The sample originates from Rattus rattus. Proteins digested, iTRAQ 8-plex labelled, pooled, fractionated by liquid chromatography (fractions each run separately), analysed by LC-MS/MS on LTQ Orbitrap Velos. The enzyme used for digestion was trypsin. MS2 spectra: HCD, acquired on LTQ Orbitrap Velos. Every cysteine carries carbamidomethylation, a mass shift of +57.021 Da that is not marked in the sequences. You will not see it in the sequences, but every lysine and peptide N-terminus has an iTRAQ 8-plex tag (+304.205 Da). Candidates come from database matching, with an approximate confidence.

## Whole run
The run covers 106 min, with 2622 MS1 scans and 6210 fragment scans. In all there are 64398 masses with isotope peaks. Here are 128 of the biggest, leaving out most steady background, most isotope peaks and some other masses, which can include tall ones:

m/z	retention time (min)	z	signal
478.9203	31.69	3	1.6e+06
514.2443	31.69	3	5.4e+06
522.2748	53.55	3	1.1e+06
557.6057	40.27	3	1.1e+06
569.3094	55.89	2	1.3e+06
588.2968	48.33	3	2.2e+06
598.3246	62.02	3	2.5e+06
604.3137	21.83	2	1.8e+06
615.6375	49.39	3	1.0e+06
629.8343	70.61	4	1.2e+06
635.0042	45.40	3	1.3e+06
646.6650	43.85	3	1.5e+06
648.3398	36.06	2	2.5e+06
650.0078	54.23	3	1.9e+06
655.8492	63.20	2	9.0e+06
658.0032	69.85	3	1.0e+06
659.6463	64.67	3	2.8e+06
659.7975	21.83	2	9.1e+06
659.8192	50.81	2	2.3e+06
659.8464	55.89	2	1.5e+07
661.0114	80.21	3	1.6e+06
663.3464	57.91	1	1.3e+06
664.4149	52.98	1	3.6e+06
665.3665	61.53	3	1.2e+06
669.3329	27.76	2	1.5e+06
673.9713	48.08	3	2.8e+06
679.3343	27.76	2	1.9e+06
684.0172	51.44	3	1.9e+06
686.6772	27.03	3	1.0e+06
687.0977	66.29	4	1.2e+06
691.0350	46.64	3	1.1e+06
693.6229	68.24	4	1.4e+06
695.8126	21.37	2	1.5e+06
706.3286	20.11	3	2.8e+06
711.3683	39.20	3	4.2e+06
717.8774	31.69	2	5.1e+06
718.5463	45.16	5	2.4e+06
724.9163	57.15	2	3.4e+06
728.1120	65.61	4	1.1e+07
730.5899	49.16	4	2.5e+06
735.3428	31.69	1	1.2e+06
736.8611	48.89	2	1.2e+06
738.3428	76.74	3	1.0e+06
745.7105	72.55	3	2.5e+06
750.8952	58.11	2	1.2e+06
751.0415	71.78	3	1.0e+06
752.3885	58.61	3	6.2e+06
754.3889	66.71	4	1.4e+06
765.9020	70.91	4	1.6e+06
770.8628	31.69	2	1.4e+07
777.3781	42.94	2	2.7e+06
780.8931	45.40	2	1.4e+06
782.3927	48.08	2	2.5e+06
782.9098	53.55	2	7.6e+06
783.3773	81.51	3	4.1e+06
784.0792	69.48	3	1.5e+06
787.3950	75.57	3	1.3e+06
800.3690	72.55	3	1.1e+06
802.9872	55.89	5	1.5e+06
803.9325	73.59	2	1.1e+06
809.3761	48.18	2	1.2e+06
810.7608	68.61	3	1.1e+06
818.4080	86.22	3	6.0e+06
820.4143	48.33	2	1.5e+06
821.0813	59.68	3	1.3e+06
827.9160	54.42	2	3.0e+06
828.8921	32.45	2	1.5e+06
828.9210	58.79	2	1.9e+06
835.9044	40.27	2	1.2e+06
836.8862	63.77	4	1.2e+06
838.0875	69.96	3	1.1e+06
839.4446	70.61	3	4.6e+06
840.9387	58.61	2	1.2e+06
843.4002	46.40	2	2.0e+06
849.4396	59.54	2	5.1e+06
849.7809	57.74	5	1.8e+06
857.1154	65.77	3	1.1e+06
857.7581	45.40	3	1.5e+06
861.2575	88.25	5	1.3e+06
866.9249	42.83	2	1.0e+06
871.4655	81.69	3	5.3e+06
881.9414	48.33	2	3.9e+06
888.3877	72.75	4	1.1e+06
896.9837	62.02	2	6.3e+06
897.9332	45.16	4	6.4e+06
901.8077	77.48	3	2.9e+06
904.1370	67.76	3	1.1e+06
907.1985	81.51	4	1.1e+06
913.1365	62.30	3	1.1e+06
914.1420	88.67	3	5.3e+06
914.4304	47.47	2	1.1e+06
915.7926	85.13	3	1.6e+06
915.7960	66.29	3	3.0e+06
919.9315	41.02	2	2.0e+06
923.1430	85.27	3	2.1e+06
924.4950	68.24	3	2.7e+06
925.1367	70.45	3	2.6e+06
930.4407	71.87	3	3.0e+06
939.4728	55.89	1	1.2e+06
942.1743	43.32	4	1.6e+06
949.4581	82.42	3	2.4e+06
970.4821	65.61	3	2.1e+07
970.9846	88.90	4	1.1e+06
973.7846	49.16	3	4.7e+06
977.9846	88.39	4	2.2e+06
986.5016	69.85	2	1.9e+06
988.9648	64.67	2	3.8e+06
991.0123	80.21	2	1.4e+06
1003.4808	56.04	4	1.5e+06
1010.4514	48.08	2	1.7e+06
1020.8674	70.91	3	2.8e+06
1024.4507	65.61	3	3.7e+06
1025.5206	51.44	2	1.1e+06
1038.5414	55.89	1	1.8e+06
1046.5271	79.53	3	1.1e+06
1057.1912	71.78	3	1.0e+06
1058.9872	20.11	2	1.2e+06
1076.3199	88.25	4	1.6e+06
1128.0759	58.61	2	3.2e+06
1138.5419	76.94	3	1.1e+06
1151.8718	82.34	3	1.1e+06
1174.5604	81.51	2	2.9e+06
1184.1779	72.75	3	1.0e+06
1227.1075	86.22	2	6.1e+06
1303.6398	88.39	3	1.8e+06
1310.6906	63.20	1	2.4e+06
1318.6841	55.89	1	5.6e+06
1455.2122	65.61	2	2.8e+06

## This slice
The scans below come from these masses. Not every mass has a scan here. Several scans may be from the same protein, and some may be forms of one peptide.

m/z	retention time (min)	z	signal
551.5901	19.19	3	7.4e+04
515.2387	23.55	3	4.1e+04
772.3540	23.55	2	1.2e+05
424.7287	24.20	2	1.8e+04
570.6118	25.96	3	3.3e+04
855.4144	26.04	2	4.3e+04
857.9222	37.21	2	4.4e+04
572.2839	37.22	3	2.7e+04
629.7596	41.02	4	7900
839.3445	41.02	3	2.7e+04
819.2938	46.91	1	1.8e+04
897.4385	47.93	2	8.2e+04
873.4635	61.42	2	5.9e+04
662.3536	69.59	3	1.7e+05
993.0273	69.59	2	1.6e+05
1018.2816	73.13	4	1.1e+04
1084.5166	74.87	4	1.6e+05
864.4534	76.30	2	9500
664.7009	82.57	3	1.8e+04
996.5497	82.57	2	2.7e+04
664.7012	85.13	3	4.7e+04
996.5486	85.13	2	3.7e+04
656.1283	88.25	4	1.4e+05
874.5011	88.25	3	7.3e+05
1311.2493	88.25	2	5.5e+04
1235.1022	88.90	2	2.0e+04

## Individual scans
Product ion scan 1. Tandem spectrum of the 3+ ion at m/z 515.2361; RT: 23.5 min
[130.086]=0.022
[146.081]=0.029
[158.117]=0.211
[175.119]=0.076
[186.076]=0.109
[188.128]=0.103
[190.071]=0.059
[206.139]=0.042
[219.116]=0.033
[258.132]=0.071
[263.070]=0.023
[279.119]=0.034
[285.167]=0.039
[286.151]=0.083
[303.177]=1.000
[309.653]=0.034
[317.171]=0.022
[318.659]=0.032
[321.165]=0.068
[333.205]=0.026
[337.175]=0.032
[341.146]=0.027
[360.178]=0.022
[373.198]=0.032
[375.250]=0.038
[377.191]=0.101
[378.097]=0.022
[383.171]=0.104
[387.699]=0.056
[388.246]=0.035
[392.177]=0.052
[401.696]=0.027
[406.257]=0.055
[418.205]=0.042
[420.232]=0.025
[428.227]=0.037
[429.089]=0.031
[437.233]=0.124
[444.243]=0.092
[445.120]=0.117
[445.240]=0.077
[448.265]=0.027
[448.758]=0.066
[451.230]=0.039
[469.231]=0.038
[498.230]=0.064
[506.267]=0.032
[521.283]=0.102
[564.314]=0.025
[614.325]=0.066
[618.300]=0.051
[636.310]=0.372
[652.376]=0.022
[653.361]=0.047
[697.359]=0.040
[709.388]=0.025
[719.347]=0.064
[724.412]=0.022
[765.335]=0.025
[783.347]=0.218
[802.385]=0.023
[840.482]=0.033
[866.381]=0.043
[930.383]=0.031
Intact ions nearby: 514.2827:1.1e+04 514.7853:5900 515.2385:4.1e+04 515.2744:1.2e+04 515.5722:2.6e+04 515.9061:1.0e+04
Sequence: TDDM[Oxidation]M[Oxidation]VPDQR (prob. 90%)
From: AT-rich interaction domain 1B (Arid1b, A0ABK0M6J6, Rattus norvegicus)
Explained peaks:
  175.119 y1
  303.177 y2
  418.205 y3
  258.132 y4^2+
  614.325 y5
  406.257 b1
  521.283 b2
  636.310 b3
  783.347 b4
  930.383 b5
  285.167 y2-H2O
  286.151 y2-NH3
  498.230 y4-NH3
  697.359 y6-CH4SO
  618.300 b3-H2O
  719.347 b4-CH4SO
  765.335 b4-H2O
  866.381 b5-CH4SO
  263.070 internal DM[Oxidation]
  341.146 internal PDQ
  378.097 internal DDM[Oxidation]

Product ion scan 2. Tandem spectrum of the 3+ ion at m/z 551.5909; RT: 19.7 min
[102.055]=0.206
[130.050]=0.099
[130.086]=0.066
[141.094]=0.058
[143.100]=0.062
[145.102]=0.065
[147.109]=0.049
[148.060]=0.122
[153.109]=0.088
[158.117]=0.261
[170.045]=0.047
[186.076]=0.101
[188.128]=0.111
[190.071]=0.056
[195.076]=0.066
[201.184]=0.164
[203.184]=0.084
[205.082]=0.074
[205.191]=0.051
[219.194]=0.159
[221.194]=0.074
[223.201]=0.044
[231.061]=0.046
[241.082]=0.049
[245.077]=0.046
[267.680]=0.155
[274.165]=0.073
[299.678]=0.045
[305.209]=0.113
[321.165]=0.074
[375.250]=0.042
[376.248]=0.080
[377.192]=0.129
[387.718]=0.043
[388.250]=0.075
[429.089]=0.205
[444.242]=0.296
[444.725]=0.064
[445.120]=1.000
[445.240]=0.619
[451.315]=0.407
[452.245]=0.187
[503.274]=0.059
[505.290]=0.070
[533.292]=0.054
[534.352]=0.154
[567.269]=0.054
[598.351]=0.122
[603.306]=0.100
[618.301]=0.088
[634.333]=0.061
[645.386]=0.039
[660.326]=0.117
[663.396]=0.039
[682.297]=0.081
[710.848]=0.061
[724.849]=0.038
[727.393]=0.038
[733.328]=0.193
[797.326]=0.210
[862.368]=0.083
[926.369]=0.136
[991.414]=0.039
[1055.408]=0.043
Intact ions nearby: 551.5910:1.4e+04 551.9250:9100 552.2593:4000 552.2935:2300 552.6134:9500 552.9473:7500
Sequence: M[Oxidation]DDDEEM[Oxidation]K (prob. 99%)
From: ubiquitinyl hydrolase 1 (Usp9x, A0A0G2K2C7, Rattus norvegicus)
Explained peaks:
  451.315 y1
  598.351 y2
  299.678 y2^2+
  727.393 y3
  452.245 b1
  567.269 b2
  682.297 b3
  797.326 b4
  926.369 b5
  1055.408 b6
  534.352 y2-CH4SO
  267.680 y2-CH4SO^2+
  663.396 y3-CH4SO
  503.274 b2-CH4SO
  618.301 b3-CH4SO
  733.328 b4-CH4SO
  862.368 b5-CH4SO
  991.414 b6-CH4SO
  102.055 immonium E
  305.209 intact tag

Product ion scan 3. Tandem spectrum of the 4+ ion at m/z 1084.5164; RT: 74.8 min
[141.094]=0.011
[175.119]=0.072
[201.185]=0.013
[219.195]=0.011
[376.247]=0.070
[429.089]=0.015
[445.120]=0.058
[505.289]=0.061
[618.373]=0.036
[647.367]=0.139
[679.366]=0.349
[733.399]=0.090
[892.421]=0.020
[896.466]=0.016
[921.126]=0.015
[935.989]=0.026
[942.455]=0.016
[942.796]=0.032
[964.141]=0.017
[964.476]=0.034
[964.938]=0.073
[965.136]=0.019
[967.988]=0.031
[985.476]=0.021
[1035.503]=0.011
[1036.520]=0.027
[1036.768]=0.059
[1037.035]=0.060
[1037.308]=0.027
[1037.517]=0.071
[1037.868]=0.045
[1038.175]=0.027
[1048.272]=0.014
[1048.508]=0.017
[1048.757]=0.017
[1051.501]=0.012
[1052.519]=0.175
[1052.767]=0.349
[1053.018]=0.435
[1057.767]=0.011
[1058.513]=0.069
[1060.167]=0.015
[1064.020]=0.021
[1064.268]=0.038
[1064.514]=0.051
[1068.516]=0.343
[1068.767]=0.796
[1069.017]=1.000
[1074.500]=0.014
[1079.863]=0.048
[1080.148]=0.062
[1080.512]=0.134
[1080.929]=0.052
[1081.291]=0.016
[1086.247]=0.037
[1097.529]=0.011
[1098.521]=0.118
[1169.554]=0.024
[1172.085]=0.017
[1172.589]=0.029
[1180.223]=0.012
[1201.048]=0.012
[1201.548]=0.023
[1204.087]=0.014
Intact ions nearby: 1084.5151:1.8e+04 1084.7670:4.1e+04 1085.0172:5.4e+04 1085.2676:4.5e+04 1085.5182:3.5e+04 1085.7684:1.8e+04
Sequence: AEIDYSDAPDEFRDPLMDTLM[Dioxidation]TDPVRLPSGTIM[Oxidation]DR (prob. 15%); else AEIDYSDAPDEFRDPLM[Dioxidation]DTLMTDPVRLPSGTIM[Oxidation]DR (prob. 15%)
From: Ubiquitin conjugation factor E4 (Ube4b, A0A8I6GAW9, Rattus norvegicus), if the peptide is right
Explained peaks, taking the likeliest candidate:
  175.119 y1
  892.421 y8
  679.366 y12^2+
  1204.087 y21^2+
  942.455 y24^3+
  985.476 y25^3+
  1201.548 y31^3+
  376.247 b1
  505.289 b2
  618.373 b3
  733.399 b4
  896.466 b5
  1098.521 b7
  1169.554 b8
  964.938 b14^2+
  647.367 y12-CH4SO^2+
  1172.085 y21-CH4SO^2+
  1080.512 b7-H2O
  1068.516 p-CH4SO^4+
  942.796 y24^3+ iso1
  1068.767 p-CH4SO^4+ iso1
  1069.017 p-CH4SO^4+ iso2
  1172.589 y21-CH4SO^2+ iso1

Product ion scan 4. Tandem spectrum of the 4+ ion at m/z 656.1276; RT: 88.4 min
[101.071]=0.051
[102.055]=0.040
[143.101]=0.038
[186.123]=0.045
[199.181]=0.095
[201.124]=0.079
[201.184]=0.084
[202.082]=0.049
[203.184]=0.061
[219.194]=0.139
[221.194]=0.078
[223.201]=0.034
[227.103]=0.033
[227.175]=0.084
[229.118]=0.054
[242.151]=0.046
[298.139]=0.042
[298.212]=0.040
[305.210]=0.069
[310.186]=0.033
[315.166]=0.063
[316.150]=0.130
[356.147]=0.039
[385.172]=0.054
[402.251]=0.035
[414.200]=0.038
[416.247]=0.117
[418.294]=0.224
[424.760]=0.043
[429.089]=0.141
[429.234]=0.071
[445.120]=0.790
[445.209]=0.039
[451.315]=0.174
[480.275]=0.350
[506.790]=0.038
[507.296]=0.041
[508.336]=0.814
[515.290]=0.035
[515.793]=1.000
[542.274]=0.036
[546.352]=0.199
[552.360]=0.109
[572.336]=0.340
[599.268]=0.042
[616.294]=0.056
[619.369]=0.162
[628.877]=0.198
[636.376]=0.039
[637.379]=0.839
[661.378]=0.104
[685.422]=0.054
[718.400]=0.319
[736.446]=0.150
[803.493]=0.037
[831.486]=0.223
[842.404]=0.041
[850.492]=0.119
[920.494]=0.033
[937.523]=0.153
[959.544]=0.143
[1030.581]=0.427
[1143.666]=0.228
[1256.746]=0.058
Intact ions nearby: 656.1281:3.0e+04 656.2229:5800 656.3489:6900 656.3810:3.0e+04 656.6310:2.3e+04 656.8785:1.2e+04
Sequence: LQN[Deamidated]GLQALLISDLSNVEGK (prob. 99%)
From: Nardilysin (Nrdc, P47245, Rattus norvegicus)
Explained peaks:
  451.315 y1
  508.336 y2
  637.379 y3
  736.446 y4
  850.492 y5
  937.523 y6
  418.294 b1
  546.352 b2
  661.378 b3
  718.400 b4
  831.486 b5
  959.544 b6
  1030.581 b7
  1143.666 b8
  1256.746 b9
  619.369 y3-H2O
  310.186 y3-H2O^2+
  920.494 y6-NH3
  803.493 a5
  199.181 internal LL-CO
  201.124 internal IS
  202.082 internal SN
  227.175 internal LL
  229.118 internal DL
  242.151 internal LQ
  298.139 internal ISD-H2O
  298.212 internal ALL
  315.166 internal LSN
  316.150 internal ISD
  414.200 internal QN[Deamidated]GL
  429.234 internal LISD
  101.071 immonium Q
  102.055 immonium E
  305.210 intact tag

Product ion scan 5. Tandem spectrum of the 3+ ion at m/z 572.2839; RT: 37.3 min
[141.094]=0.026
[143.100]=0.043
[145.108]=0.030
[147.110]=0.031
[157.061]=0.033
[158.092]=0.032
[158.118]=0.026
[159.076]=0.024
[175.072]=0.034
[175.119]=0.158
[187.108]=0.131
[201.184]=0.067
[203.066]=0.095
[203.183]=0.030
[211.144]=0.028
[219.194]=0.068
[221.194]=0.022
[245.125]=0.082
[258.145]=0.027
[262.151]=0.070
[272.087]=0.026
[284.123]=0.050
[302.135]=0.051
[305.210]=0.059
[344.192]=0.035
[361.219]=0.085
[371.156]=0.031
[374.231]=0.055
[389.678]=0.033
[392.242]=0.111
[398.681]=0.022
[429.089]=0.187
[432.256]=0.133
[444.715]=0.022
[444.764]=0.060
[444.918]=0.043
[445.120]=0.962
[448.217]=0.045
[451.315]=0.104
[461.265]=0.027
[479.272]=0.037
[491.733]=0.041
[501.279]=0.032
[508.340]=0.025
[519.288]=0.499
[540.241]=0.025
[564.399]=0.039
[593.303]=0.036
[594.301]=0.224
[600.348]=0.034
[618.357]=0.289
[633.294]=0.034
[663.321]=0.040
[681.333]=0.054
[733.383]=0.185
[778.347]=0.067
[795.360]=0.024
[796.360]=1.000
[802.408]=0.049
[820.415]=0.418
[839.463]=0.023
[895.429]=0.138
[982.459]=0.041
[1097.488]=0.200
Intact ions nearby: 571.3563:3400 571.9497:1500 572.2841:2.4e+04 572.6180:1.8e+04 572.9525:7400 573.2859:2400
Sequence: SSDSDVSDVSAVSR (prob. 99%)
From: Regulating synaptic membrane exocytosis protein 2 (Rims2, Q9JIS1, Rattus norvegicus)
Explained peaks:
  175.119 y1
  262.151 y2
  361.219 y3
  432.256 y4
  519.288 y5
  618.357 y6
  733.383 y7
  820.415 y8
  392.242 b1
  479.272 b2
  594.301 b3
  681.333 b4
  796.360 b5
  895.429 b6
  982.459 b7
  1097.488 b8
  158.092 y1-NH3
  245.125 y2-NH3
  344.192 y3-NH3
  501.279 y5-H2O
  600.348 y6-H2O
  802.408 y8-H2O
  461.265 b2-H2O
  663.321 b4-H2O
  778.347 b5-H2O
  159.076 internal SA
  175.072 internal SD-CO
  187.108 internal VS
  203.066 internal SD
  258.145 internal VSA
  284.123 internal SDV-H2O
  302.135 internal SDV
  305.210 intact tag

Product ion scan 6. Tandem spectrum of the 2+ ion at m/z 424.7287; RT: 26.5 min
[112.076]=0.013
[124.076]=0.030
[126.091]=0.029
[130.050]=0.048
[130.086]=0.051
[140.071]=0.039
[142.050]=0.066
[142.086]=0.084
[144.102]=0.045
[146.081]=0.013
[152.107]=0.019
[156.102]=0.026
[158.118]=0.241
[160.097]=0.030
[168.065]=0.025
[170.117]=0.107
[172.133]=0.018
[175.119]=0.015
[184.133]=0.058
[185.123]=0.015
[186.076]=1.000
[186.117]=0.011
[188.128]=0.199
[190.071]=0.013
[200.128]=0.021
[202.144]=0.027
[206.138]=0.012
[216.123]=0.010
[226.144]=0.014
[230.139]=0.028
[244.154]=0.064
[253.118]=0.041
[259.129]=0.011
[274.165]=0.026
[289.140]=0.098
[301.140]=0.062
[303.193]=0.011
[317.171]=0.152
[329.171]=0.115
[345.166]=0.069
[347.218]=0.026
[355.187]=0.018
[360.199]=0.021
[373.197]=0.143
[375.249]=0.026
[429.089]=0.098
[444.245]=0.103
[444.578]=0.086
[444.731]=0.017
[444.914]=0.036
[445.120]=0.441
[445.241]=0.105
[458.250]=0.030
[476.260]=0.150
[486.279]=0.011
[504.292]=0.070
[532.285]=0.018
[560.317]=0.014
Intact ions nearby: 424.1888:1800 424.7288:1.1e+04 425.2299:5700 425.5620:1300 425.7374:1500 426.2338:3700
Sequence: unknown

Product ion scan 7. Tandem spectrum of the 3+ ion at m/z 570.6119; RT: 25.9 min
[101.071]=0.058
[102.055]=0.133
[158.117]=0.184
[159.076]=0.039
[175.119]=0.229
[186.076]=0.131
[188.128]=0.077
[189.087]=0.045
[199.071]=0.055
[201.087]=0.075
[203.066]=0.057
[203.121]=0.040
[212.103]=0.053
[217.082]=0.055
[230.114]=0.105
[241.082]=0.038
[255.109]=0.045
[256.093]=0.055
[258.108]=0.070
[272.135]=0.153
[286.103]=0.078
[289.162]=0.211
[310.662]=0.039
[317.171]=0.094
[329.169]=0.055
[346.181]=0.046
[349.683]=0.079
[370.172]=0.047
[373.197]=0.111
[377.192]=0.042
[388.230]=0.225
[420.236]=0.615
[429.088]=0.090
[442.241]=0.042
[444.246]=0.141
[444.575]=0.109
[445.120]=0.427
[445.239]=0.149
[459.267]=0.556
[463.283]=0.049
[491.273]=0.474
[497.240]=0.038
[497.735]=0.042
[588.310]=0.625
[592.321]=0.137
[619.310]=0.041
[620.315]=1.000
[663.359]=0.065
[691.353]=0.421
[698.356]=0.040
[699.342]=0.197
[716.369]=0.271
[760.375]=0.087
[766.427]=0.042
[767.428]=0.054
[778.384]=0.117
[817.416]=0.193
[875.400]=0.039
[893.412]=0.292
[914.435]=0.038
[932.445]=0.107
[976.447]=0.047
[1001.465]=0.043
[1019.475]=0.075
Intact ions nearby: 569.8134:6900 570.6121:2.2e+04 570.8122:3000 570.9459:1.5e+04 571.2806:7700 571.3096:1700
Sequence: DAEASDTQEAVNR (prob. 99%)
From: DNA-directed RNA polymerase I subunit RPA34 (Polr1g, A6J8M5, Rattus norvegicus)
Explained peaks:
  175.119 y1
  289.162 y2
  388.230 y3
  459.267 y4
  588.310 y5
  716.369 y6
  817.416 y7
  932.445 y8
  1019.475 y9
  420.236 b1
  491.273 b2
  620.315 b3
  691.353 b4
  778.384 b5
  893.412 b6
  272.135 y2-NH3
  442.241 y4-NH3
  698.356 y6-H2O
  699.342 y6-NH3
  349.683 y6-H2O^2+
  914.435 y8-H2O
  1001.465 y9-H2O
  760.375 b5-H2O
  875.400 b6-H2O
  976.447 b7-H2O
  463.283 a2
  592.321 a3
  663.359 a4
  159.076 internal AS
  189.087 internal DT-CO
  199.071 internal DT-H2O
  201.087 internal AE
  203.066 internal SD
  212.103 internal TQ-H2O
  217.082 internal DT
  230.114 internal TQ
  258.108 internal QE
  101.071 immonium Q
  102.055 immonium E

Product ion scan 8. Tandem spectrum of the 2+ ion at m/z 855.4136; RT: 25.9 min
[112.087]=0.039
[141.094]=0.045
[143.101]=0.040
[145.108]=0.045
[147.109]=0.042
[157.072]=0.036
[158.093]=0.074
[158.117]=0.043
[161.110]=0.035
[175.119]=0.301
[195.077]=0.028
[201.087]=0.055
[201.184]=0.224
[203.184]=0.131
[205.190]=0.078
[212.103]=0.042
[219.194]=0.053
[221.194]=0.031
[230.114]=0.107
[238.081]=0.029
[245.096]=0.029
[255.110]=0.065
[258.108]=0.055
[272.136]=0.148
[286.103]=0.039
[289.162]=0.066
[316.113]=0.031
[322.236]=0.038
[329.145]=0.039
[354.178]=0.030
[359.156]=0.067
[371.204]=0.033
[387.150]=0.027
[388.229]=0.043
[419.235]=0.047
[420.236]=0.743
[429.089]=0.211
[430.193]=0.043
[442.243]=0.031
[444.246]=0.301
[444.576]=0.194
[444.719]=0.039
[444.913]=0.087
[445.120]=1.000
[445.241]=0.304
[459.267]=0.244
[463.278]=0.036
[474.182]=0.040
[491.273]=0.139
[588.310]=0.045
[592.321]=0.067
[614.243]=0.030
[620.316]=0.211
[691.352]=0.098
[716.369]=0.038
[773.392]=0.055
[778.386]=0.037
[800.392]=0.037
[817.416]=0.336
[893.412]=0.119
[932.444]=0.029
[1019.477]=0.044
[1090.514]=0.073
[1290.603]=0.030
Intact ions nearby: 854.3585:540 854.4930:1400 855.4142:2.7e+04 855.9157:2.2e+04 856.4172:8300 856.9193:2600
Same neutral mass as scan 7, at another charge and at about the same time. Recurring here: that scan's y2, y3, y4, y5, y6, y7, y8 and y9.
Sequence: DAEASDTQEAVNR (prob. 99%)
From: DNA-directed RNA polymerase I subunit RPA34 (Polr1g, A6J8M5, Rattus norvegicus)
Explained peaks:
  175.119 y1
  289.162 y2
  388.229 y3
  459.267 y4
  588.310 y5
  716.369 y6
  817.416 y7
  932.444 y8
  1019.477 y9
  1090.514 y10
  1290.603 y12
  420.236 b1
  491.273 b2
  620.316 b3
  691.352 b4
  778.386 b5
  893.412 b6
  158.093 y1-NH3
  272.136 y2-NH3
  371.204 y3-NH3
  442.243 y4-NH3
  800.392 y7-NH3
  463.278 a2
  592.321 a3
  201.087 internal AE
  212.103 internal TQ-H2O
  230.114 internal TQ
  258.108 internal QE
  329.145 internal QEA
  359.156 internal TQE
  430.193 internal TQEA
  474.182 internal DTQE
  112.087 immonium R-NH3

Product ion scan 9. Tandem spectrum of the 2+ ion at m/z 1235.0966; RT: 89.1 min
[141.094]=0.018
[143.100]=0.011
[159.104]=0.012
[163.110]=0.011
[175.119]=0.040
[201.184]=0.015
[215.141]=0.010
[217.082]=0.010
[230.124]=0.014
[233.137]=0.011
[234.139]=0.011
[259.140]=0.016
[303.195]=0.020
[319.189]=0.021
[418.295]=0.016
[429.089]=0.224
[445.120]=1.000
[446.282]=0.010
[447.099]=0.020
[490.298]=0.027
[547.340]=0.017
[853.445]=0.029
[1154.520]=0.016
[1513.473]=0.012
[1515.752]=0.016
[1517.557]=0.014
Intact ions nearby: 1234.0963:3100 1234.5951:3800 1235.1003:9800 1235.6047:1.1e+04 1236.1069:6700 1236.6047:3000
Sequence: unassigned

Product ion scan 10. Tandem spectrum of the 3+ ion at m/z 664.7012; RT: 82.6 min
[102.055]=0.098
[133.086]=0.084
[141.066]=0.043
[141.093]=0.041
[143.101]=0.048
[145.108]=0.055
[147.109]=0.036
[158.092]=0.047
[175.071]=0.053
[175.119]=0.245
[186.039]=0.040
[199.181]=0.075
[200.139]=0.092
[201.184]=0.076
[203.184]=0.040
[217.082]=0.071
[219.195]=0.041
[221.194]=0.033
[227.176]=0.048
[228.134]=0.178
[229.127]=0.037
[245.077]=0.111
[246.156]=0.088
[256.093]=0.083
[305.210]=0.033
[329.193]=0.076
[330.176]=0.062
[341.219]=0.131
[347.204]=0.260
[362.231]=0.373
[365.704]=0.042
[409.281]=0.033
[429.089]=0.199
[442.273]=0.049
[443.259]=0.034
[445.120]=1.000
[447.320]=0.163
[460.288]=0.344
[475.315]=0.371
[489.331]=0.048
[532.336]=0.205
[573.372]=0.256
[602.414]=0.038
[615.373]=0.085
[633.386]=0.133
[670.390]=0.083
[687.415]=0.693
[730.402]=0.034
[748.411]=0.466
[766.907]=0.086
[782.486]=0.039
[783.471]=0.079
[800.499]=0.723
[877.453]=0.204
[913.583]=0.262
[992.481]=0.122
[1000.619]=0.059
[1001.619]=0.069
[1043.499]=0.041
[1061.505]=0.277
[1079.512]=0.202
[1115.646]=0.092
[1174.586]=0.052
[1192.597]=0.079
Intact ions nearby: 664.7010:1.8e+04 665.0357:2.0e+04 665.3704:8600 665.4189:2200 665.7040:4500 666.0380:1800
Sequence: GLGTDEDSILNLLTAR (prob. 99%)
From: Annexin A5 (Anxa5, P14668, Rattus norvegicus)
Explained peaks:
  175.119 y1
  246.156 y2
  347.204 y3
  460.288 y4
  573.372 y5
  687.415 y6
  800.499 y7
  913.583 y8
  1000.619 y9
  1115.646 y10
  362.231 b1
  475.315 b2
  532.336 b3
  633.386 b4
  748.411 b5
  877.453 b6
  992.481 b7
  1079.512 b8
  1192.597 b9
  158.092 y1-NH3
  229.127 y2-NH3
  329.193 y3-H2O
  330.176 y3-NH3
  442.273 y4-H2O
  443.259 y4-NH3
  670.390 y6-NH3
  782.486 y7-H2O
  783.471 y7-NH3
  615.373 b4-H2O
  730.402 b5-H2O
  1061.505 b8-H2O
  1174.586 b9-H2O
  447.320 a2
  199.181 internal IL-CO
  200.139 internal LN-CO
  217.082 internal TD
  227.176 internal IL
  228.134 internal LN
  245.077 internal DE
  341.219 internal ILN
  102.055 immonium E
  305.210 intact tag
  1001.619 y9 iso1

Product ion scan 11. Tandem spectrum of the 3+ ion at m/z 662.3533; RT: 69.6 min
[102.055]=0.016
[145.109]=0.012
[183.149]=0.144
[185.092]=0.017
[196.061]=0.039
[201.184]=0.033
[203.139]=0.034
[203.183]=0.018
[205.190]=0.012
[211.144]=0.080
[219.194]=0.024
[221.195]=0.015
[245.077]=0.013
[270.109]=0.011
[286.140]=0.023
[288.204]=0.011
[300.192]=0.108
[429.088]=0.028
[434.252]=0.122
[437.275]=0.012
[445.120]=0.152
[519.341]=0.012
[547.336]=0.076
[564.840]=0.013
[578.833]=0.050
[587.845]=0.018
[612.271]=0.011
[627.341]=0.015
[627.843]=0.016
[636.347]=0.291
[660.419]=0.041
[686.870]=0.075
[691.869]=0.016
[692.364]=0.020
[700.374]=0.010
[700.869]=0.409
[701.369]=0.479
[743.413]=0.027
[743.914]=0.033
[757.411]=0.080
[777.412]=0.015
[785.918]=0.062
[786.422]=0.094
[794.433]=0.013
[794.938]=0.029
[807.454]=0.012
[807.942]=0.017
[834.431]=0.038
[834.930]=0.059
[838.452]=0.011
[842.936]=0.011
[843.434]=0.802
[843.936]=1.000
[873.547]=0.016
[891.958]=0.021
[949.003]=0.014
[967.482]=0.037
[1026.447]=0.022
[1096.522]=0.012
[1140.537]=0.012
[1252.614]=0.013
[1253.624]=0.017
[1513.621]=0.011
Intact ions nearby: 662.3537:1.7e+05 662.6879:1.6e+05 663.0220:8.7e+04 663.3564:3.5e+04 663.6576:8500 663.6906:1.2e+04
Sequence: ELLGRGPEDEIGDPLA (prob. 99%)
From: Prolow-density lipoprotein receptor-related protein 1 (Lrp1, G3V928, Rattus norvegicus)
Explained peaks:
  203.139 y2
  300.192 y3
  434.252 b1
  547.336 b2
  660.419 b3
  873.547 b5
  437.275 b5^2+
  578.833 b8^2+
  636.347 b9^2+
  700.869 b10^2+
  757.411 b11^2+
  785.918 b12^2+
  843.434 b13^2+
  891.958 b14^2+
  627.341 b9-H2O^2+
  627.843 b9-NH3^2+
  691.869 b10-H2O^2+
  692.364 b10-NH3^2+
  777.412 b12-NH3^2+
  834.431 b13-H2O^2+
  834.930 b13-NH3^2+
  519.341 a2
  183.149 internal PL-CO
  211.144 internal PL
  245.077 internal ED
  270.109 internal GDP
  286.140 internal IGD
  102.055 immonium E
  701.369 b10^2+ iso1
  786.422 b12^2+ iso1
  843.936 b13^2+ iso1

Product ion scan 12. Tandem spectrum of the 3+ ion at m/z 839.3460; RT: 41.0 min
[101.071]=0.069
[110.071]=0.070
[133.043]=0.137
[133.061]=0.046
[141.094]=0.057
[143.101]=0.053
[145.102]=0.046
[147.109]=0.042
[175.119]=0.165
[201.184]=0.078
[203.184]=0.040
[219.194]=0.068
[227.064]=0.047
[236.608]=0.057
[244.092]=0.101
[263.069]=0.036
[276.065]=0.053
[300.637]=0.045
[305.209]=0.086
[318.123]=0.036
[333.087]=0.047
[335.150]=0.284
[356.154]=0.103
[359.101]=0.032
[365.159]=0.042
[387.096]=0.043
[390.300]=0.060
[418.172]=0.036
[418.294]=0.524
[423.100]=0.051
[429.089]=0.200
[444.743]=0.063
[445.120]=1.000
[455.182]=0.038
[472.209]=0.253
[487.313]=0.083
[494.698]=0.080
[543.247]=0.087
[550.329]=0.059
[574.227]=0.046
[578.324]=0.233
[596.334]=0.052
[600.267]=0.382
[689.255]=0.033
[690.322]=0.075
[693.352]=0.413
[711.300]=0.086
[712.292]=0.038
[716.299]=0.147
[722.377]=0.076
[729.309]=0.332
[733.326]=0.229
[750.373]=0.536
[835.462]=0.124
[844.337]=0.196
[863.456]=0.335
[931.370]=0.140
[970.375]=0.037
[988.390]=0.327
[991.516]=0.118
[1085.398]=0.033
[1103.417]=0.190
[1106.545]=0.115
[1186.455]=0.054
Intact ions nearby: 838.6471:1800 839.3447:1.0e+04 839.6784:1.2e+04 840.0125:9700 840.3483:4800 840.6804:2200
Sequence: LCN[Deamidated]GIQDCM[Oxidation]DGSDEGAHCR (prob. 99%)
From: Prolow-density lipoprotein receptor-related protein 1 (Lrp1, G3V928, Rattus norvegicus)
Explained peaks:
  175.119 y1
  335.150 y2
  472.209 y3
  236.608 y3^2+
  543.247 y4
  600.267 y5
  300.637 y5^2+
  729.309 y6
  365.159 y6^2+
  844.337 y7
  931.370 y8
  988.390 y9
  494.698 y9^2+
  1103.417 y10
  418.294 b1
  578.324 b2
  693.352 b3
  750.373 b4
  863.456 b5
  991.516 b6
  1106.545 b7
  318.123 y2-NH3
  455.182 y3-NH3
  711.300 y6-H2O
  356.154 y6-H2O^2+
  970.375 y9-H2O
  1085.398 y10-H2O
  1186.455 y11-CH4SO
  390.300 a1
  550.329 a2
  722.377 a4
  835.462 a5
  244.092 internal QD
  263.069 internal M[Oxidation]D
  276.065 internal CN[Deamidated]
  333.087 internal CN[Deamidated]G
  423.100 internal DCM[Oxidation]
  101.071 immonium Q
  110.071 immonium H
  133.043 immonium C(cam)
  305.209 intact tag
  712.292 y6-H2O iso1

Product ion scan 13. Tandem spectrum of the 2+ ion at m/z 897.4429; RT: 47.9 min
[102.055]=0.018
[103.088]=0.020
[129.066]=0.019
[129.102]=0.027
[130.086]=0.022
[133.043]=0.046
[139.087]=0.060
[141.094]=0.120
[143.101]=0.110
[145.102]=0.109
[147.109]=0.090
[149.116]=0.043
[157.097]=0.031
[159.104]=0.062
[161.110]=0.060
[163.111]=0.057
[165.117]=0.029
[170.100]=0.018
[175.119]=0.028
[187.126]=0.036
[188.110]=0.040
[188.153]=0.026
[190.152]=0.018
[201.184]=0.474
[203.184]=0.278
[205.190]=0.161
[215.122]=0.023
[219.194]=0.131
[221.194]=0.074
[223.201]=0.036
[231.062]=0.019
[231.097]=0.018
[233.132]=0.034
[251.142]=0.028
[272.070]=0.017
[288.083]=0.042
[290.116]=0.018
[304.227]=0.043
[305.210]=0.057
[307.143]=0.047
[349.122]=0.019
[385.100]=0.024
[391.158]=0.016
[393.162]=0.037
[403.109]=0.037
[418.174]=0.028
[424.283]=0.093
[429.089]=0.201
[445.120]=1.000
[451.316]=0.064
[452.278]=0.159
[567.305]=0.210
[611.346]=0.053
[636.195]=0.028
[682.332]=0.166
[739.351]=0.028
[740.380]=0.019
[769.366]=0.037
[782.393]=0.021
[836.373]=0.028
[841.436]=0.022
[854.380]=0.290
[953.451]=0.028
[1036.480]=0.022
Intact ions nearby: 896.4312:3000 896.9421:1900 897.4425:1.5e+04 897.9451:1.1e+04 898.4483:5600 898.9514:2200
Sequence: FDDGDVTECK (prob. 99%)
From: ubiquitinyl hydrolase 1 (Usp9x, A0A0G2K2C7, Rattus norvegicus)
Explained peaks:
  451.316 y1
  611.346 y2
  841.436 y4
  452.278 b1
  567.305 b2
  682.332 b3
  739.351 b4
  854.380 b5
  953.451 b6
  836.373 b5-H2O
  1036.480 b7-H2O
  424.283 a1
  288.083 internal DDG
  403.109 internal DDGD
  102.055 immonium E
  133.043 immonium C(cam)
  305.210 intact tag

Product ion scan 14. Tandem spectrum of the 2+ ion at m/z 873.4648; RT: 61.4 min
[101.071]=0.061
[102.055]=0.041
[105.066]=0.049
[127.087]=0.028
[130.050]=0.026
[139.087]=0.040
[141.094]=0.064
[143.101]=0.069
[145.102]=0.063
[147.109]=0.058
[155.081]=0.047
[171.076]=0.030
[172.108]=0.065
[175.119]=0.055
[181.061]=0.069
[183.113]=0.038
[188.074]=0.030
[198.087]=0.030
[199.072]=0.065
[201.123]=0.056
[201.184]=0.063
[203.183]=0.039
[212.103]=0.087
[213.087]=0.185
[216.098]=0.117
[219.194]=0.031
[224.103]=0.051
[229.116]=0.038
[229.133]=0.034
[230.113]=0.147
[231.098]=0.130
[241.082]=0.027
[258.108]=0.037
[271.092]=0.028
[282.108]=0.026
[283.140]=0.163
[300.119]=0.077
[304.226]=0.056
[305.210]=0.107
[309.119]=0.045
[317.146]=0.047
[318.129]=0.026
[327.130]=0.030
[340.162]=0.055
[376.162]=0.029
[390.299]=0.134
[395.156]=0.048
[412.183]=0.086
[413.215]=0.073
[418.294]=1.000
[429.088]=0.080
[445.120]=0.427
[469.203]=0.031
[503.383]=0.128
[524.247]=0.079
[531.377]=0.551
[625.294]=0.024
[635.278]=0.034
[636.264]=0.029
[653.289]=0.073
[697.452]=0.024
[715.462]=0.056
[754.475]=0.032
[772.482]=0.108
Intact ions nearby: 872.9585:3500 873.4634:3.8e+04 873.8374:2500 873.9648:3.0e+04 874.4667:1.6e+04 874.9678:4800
Sequence: LLPSGPGQEVESQT (prob. 90%)
From: Acetylserotonin O-methyltransferase-like (Asmtl, A0A8I6AKB0, Rattus norvegicus)
Explained peaks:
  418.294 b1
  531.377 b2
  715.462 b4
  772.482 b5
  102.055 y1-H2O
  230.113 y2-H2O
  231.098 y2-NH3
  317.146 y3-H2O
  318.129 y3-NH3
  697.452 b4-H2O
  754.475 b5-H2O
  390.299 a1
  503.383 a2
  127.087 internal GP-CO
  155.081 internal GP
  198.087 internal SQ-H2O
  201.123 internal EV-CO
  212.103 internal GPG
  216.098 internal SQ
  229.116 internal EV
  258.108 internal QE
  283.140 internal PGQ
  340.162 internal GPGQ
  412.183 internal PGQE
  524.247 internal PSGPGQ
  101.071 immonium Q
  305.210 intact tag

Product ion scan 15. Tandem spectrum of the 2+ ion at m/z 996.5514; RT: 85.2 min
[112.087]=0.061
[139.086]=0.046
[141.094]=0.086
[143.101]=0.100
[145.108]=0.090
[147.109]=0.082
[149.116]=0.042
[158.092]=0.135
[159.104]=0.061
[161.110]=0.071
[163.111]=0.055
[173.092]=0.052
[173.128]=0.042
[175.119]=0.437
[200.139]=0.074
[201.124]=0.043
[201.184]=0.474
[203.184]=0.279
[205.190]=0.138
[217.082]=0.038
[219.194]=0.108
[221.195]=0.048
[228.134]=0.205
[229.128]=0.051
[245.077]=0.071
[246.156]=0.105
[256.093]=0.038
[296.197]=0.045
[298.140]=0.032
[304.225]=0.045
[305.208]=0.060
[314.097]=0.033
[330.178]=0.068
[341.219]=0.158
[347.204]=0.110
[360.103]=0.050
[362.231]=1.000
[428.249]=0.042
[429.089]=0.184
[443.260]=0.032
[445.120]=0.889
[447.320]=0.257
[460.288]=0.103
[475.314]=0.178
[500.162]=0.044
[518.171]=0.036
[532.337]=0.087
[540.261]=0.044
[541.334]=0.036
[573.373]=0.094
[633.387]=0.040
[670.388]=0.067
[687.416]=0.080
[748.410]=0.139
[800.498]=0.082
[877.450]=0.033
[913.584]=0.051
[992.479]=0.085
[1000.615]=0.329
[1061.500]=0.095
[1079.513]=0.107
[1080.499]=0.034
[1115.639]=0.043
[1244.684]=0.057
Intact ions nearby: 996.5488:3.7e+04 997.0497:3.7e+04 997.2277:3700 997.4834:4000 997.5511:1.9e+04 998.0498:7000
The same neutral mass as scan 10, at another charge, but 3 min later. The peaks in common include that scan's y3, y4, y5, y6, y7, y8, y9 and y10.
Sequence: GLGTDEDSILNLLTAR (prob. 99%)
From: Annexin A5 (Anxa5, P14668, Rattus norvegicus)
Explained peaks:
  175.119 y1
  246.156 y2
  347.204 y3
  460.288 y4
  573.373 y5
  687.416 y6
  800.498 y7
  913.584 y8
  1000.615 y9
  1115.639 y10
  1244.684 y11
  362.231 b1
  475.314 b2
  532.337 b3
  633.387 b4
  748.410 b5
  877.450 b6
  992.479 b7
  1079.513 b8
  158.092 y1-NH3
  229.128 y2-NH3
  330.178 y3-NH3
  443.260 y4-NH3
  670.388 y6-NH3
  1061.500 b8-H2O
  447.320 a2
  173.092 internal TA
  173.128 internal SI-CO
  200.139 internal LN-CO
  201.124 internal SI
  217.082 internal TD
  228.134 internal LN
  245.077 internal DE
  341.219 internal ILN
  360.103 internal DED
  428.249 internal SILN
  112.087 immonium R-NH3
  305.208 intact tag
  1080.499 b8 iso1

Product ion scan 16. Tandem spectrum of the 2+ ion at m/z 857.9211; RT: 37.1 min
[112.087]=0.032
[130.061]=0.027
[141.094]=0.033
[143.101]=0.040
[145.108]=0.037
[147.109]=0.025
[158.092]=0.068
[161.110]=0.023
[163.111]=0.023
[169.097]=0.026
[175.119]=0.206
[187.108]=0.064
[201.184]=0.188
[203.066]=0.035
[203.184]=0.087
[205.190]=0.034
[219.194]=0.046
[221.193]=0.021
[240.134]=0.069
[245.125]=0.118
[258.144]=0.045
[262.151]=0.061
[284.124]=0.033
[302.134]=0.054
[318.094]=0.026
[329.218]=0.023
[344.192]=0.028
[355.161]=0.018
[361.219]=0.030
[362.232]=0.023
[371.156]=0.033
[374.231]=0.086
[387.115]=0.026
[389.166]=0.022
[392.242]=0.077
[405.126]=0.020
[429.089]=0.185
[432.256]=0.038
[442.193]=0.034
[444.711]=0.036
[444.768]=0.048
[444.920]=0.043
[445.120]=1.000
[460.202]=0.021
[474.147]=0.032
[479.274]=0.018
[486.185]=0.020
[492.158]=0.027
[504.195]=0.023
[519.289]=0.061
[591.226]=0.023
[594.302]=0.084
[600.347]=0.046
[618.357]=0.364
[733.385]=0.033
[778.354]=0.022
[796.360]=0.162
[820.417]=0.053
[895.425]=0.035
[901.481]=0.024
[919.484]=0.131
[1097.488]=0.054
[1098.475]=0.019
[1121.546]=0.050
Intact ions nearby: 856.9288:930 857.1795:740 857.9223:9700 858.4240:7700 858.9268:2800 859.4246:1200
Same neutral mass as scan 5, at another charge and at about the same time. Recurring here: scan 5's y1, y2, y3, y4, y5, y6, y7 and y8.
Sequence: SSDSDVSDVSAVSR (prob. 99%)
From: Regulating synaptic membrane exocytosis protein 2 (Rims2, Q9JIS1, Rattus norvegicus)
Explained peaks:
  175.119 y1
  262.151 y2
  361.219 y3
  432.256 y4
  519.289 y5
  618.357 y6
  733.385 y7
  820.417 y8
  919.484 y9
  1121.546 y11
  392.242 b1
  479.274 b2
  594.302 b3
  796.360 b5
  895.425 b6
  1097.488 b8
  158.092 y1-NH3
  245.125 y2-NH3
  344.192 y3-NH3
  600.347 y6-H2O
  901.481 y9-H2O
  778.354 b5-H2O
  240.134 internal VSA-H2O
  258.144 internal VSA
  284.124 internal SDV-H2O
  302.134 internal SDV
  318.094 internal DSD
  389.166 internal SDVS
  405.126 internal SDSD
  112.087 immonium R-NH3
  1098.475 b8 iso1

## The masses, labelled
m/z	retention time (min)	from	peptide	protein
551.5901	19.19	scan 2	M[Oxidation]DDDEEM[Oxidation]K	Usp9x
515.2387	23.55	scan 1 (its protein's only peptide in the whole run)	TDDM[Oxidation]M[Oxidation]VPDQR	Arid1b (rests on one peptide)
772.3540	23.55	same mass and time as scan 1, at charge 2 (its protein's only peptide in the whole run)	TDDM[Oxidation]M[Oxidation]VPDQR	Arid1b (rests on one peptide)
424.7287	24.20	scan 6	unlabelled	-
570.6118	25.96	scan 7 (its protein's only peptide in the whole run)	DAEASDTQEAVNR	Polr1g (rests on one peptide)
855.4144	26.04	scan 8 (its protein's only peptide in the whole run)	DAEASDTQEAVNR	Polr1g (rests on one peptide)
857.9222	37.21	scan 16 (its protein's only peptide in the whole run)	SSDSDVSDVSAVSR	Rims2 (rests on one peptide)
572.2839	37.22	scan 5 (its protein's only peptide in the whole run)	SSDSDVSDVSAVSR	Rims2 (rests on one peptide)
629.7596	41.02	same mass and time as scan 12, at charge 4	LCN[Deamidated]GIQDCM[Oxidation]DGSDEGAHCR	Lrp1
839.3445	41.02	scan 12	LCN[Deamidated]GIQDCM[Oxidation]DGSDEGAHCR	Lrp1
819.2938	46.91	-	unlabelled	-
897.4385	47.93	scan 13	FDDGDVTECK	Usp9x
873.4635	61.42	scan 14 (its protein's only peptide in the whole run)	LLPSGPGQEVESQT	Asmtl (rests on one peptide)
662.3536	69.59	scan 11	ELLGRGPEDEIGDPLA	Lrp1
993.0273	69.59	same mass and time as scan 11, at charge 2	ELLGRGPEDEIGDPLA	Lrp1
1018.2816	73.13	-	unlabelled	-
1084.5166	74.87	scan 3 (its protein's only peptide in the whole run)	AEIDYSDAPDEFRDPLMDTLM[Dioxidation]TDPVRLPSGTIM[Oxidation]DR (only a guess)	Ube4b, if the peptide is right (rests on one peptide)
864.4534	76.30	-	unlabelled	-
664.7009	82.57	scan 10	GLGTDEDSILNLLTAR	Anxa5
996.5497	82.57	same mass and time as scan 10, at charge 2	GLGTDEDSILNLLTAR	Anxa5
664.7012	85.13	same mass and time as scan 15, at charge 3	GLGTDEDSILNLLTAR	Anxa5
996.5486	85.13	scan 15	GLGTDEDSILNLLTAR	Anxa5
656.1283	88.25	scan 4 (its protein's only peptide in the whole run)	LQN[Deamidated]GLQALLISDLSNVEGK	Nrdc (rests on one peptide)
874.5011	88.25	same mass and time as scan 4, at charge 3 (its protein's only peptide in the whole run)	LQN[Deamidated]GLQALLISDLSNVEGK	Nrdc (rests on one peptide)
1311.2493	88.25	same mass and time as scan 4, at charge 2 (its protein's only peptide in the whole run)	LQN[Deamidated]GLQALLISDLSNVEGK	Nrdc (rests on one peptide)
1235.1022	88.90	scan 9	unlabelled	-

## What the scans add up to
- Scans 2 and 13: 2 peptides of ubiquitinyl hydrolase 1 (Usp9x, A0A0G2K2C7, Rattus norvegicus). These scans cover residues 1905-1922 of its 2559 residues.
- Scans 11 and 12: 2 peptides of Prolow-density lipoprotein receptor-related protein 1 (Lrp1, G3V928, Rattus norvegicus). These scans cover residues 92-110 and 4530-4545 of its 4545 residues.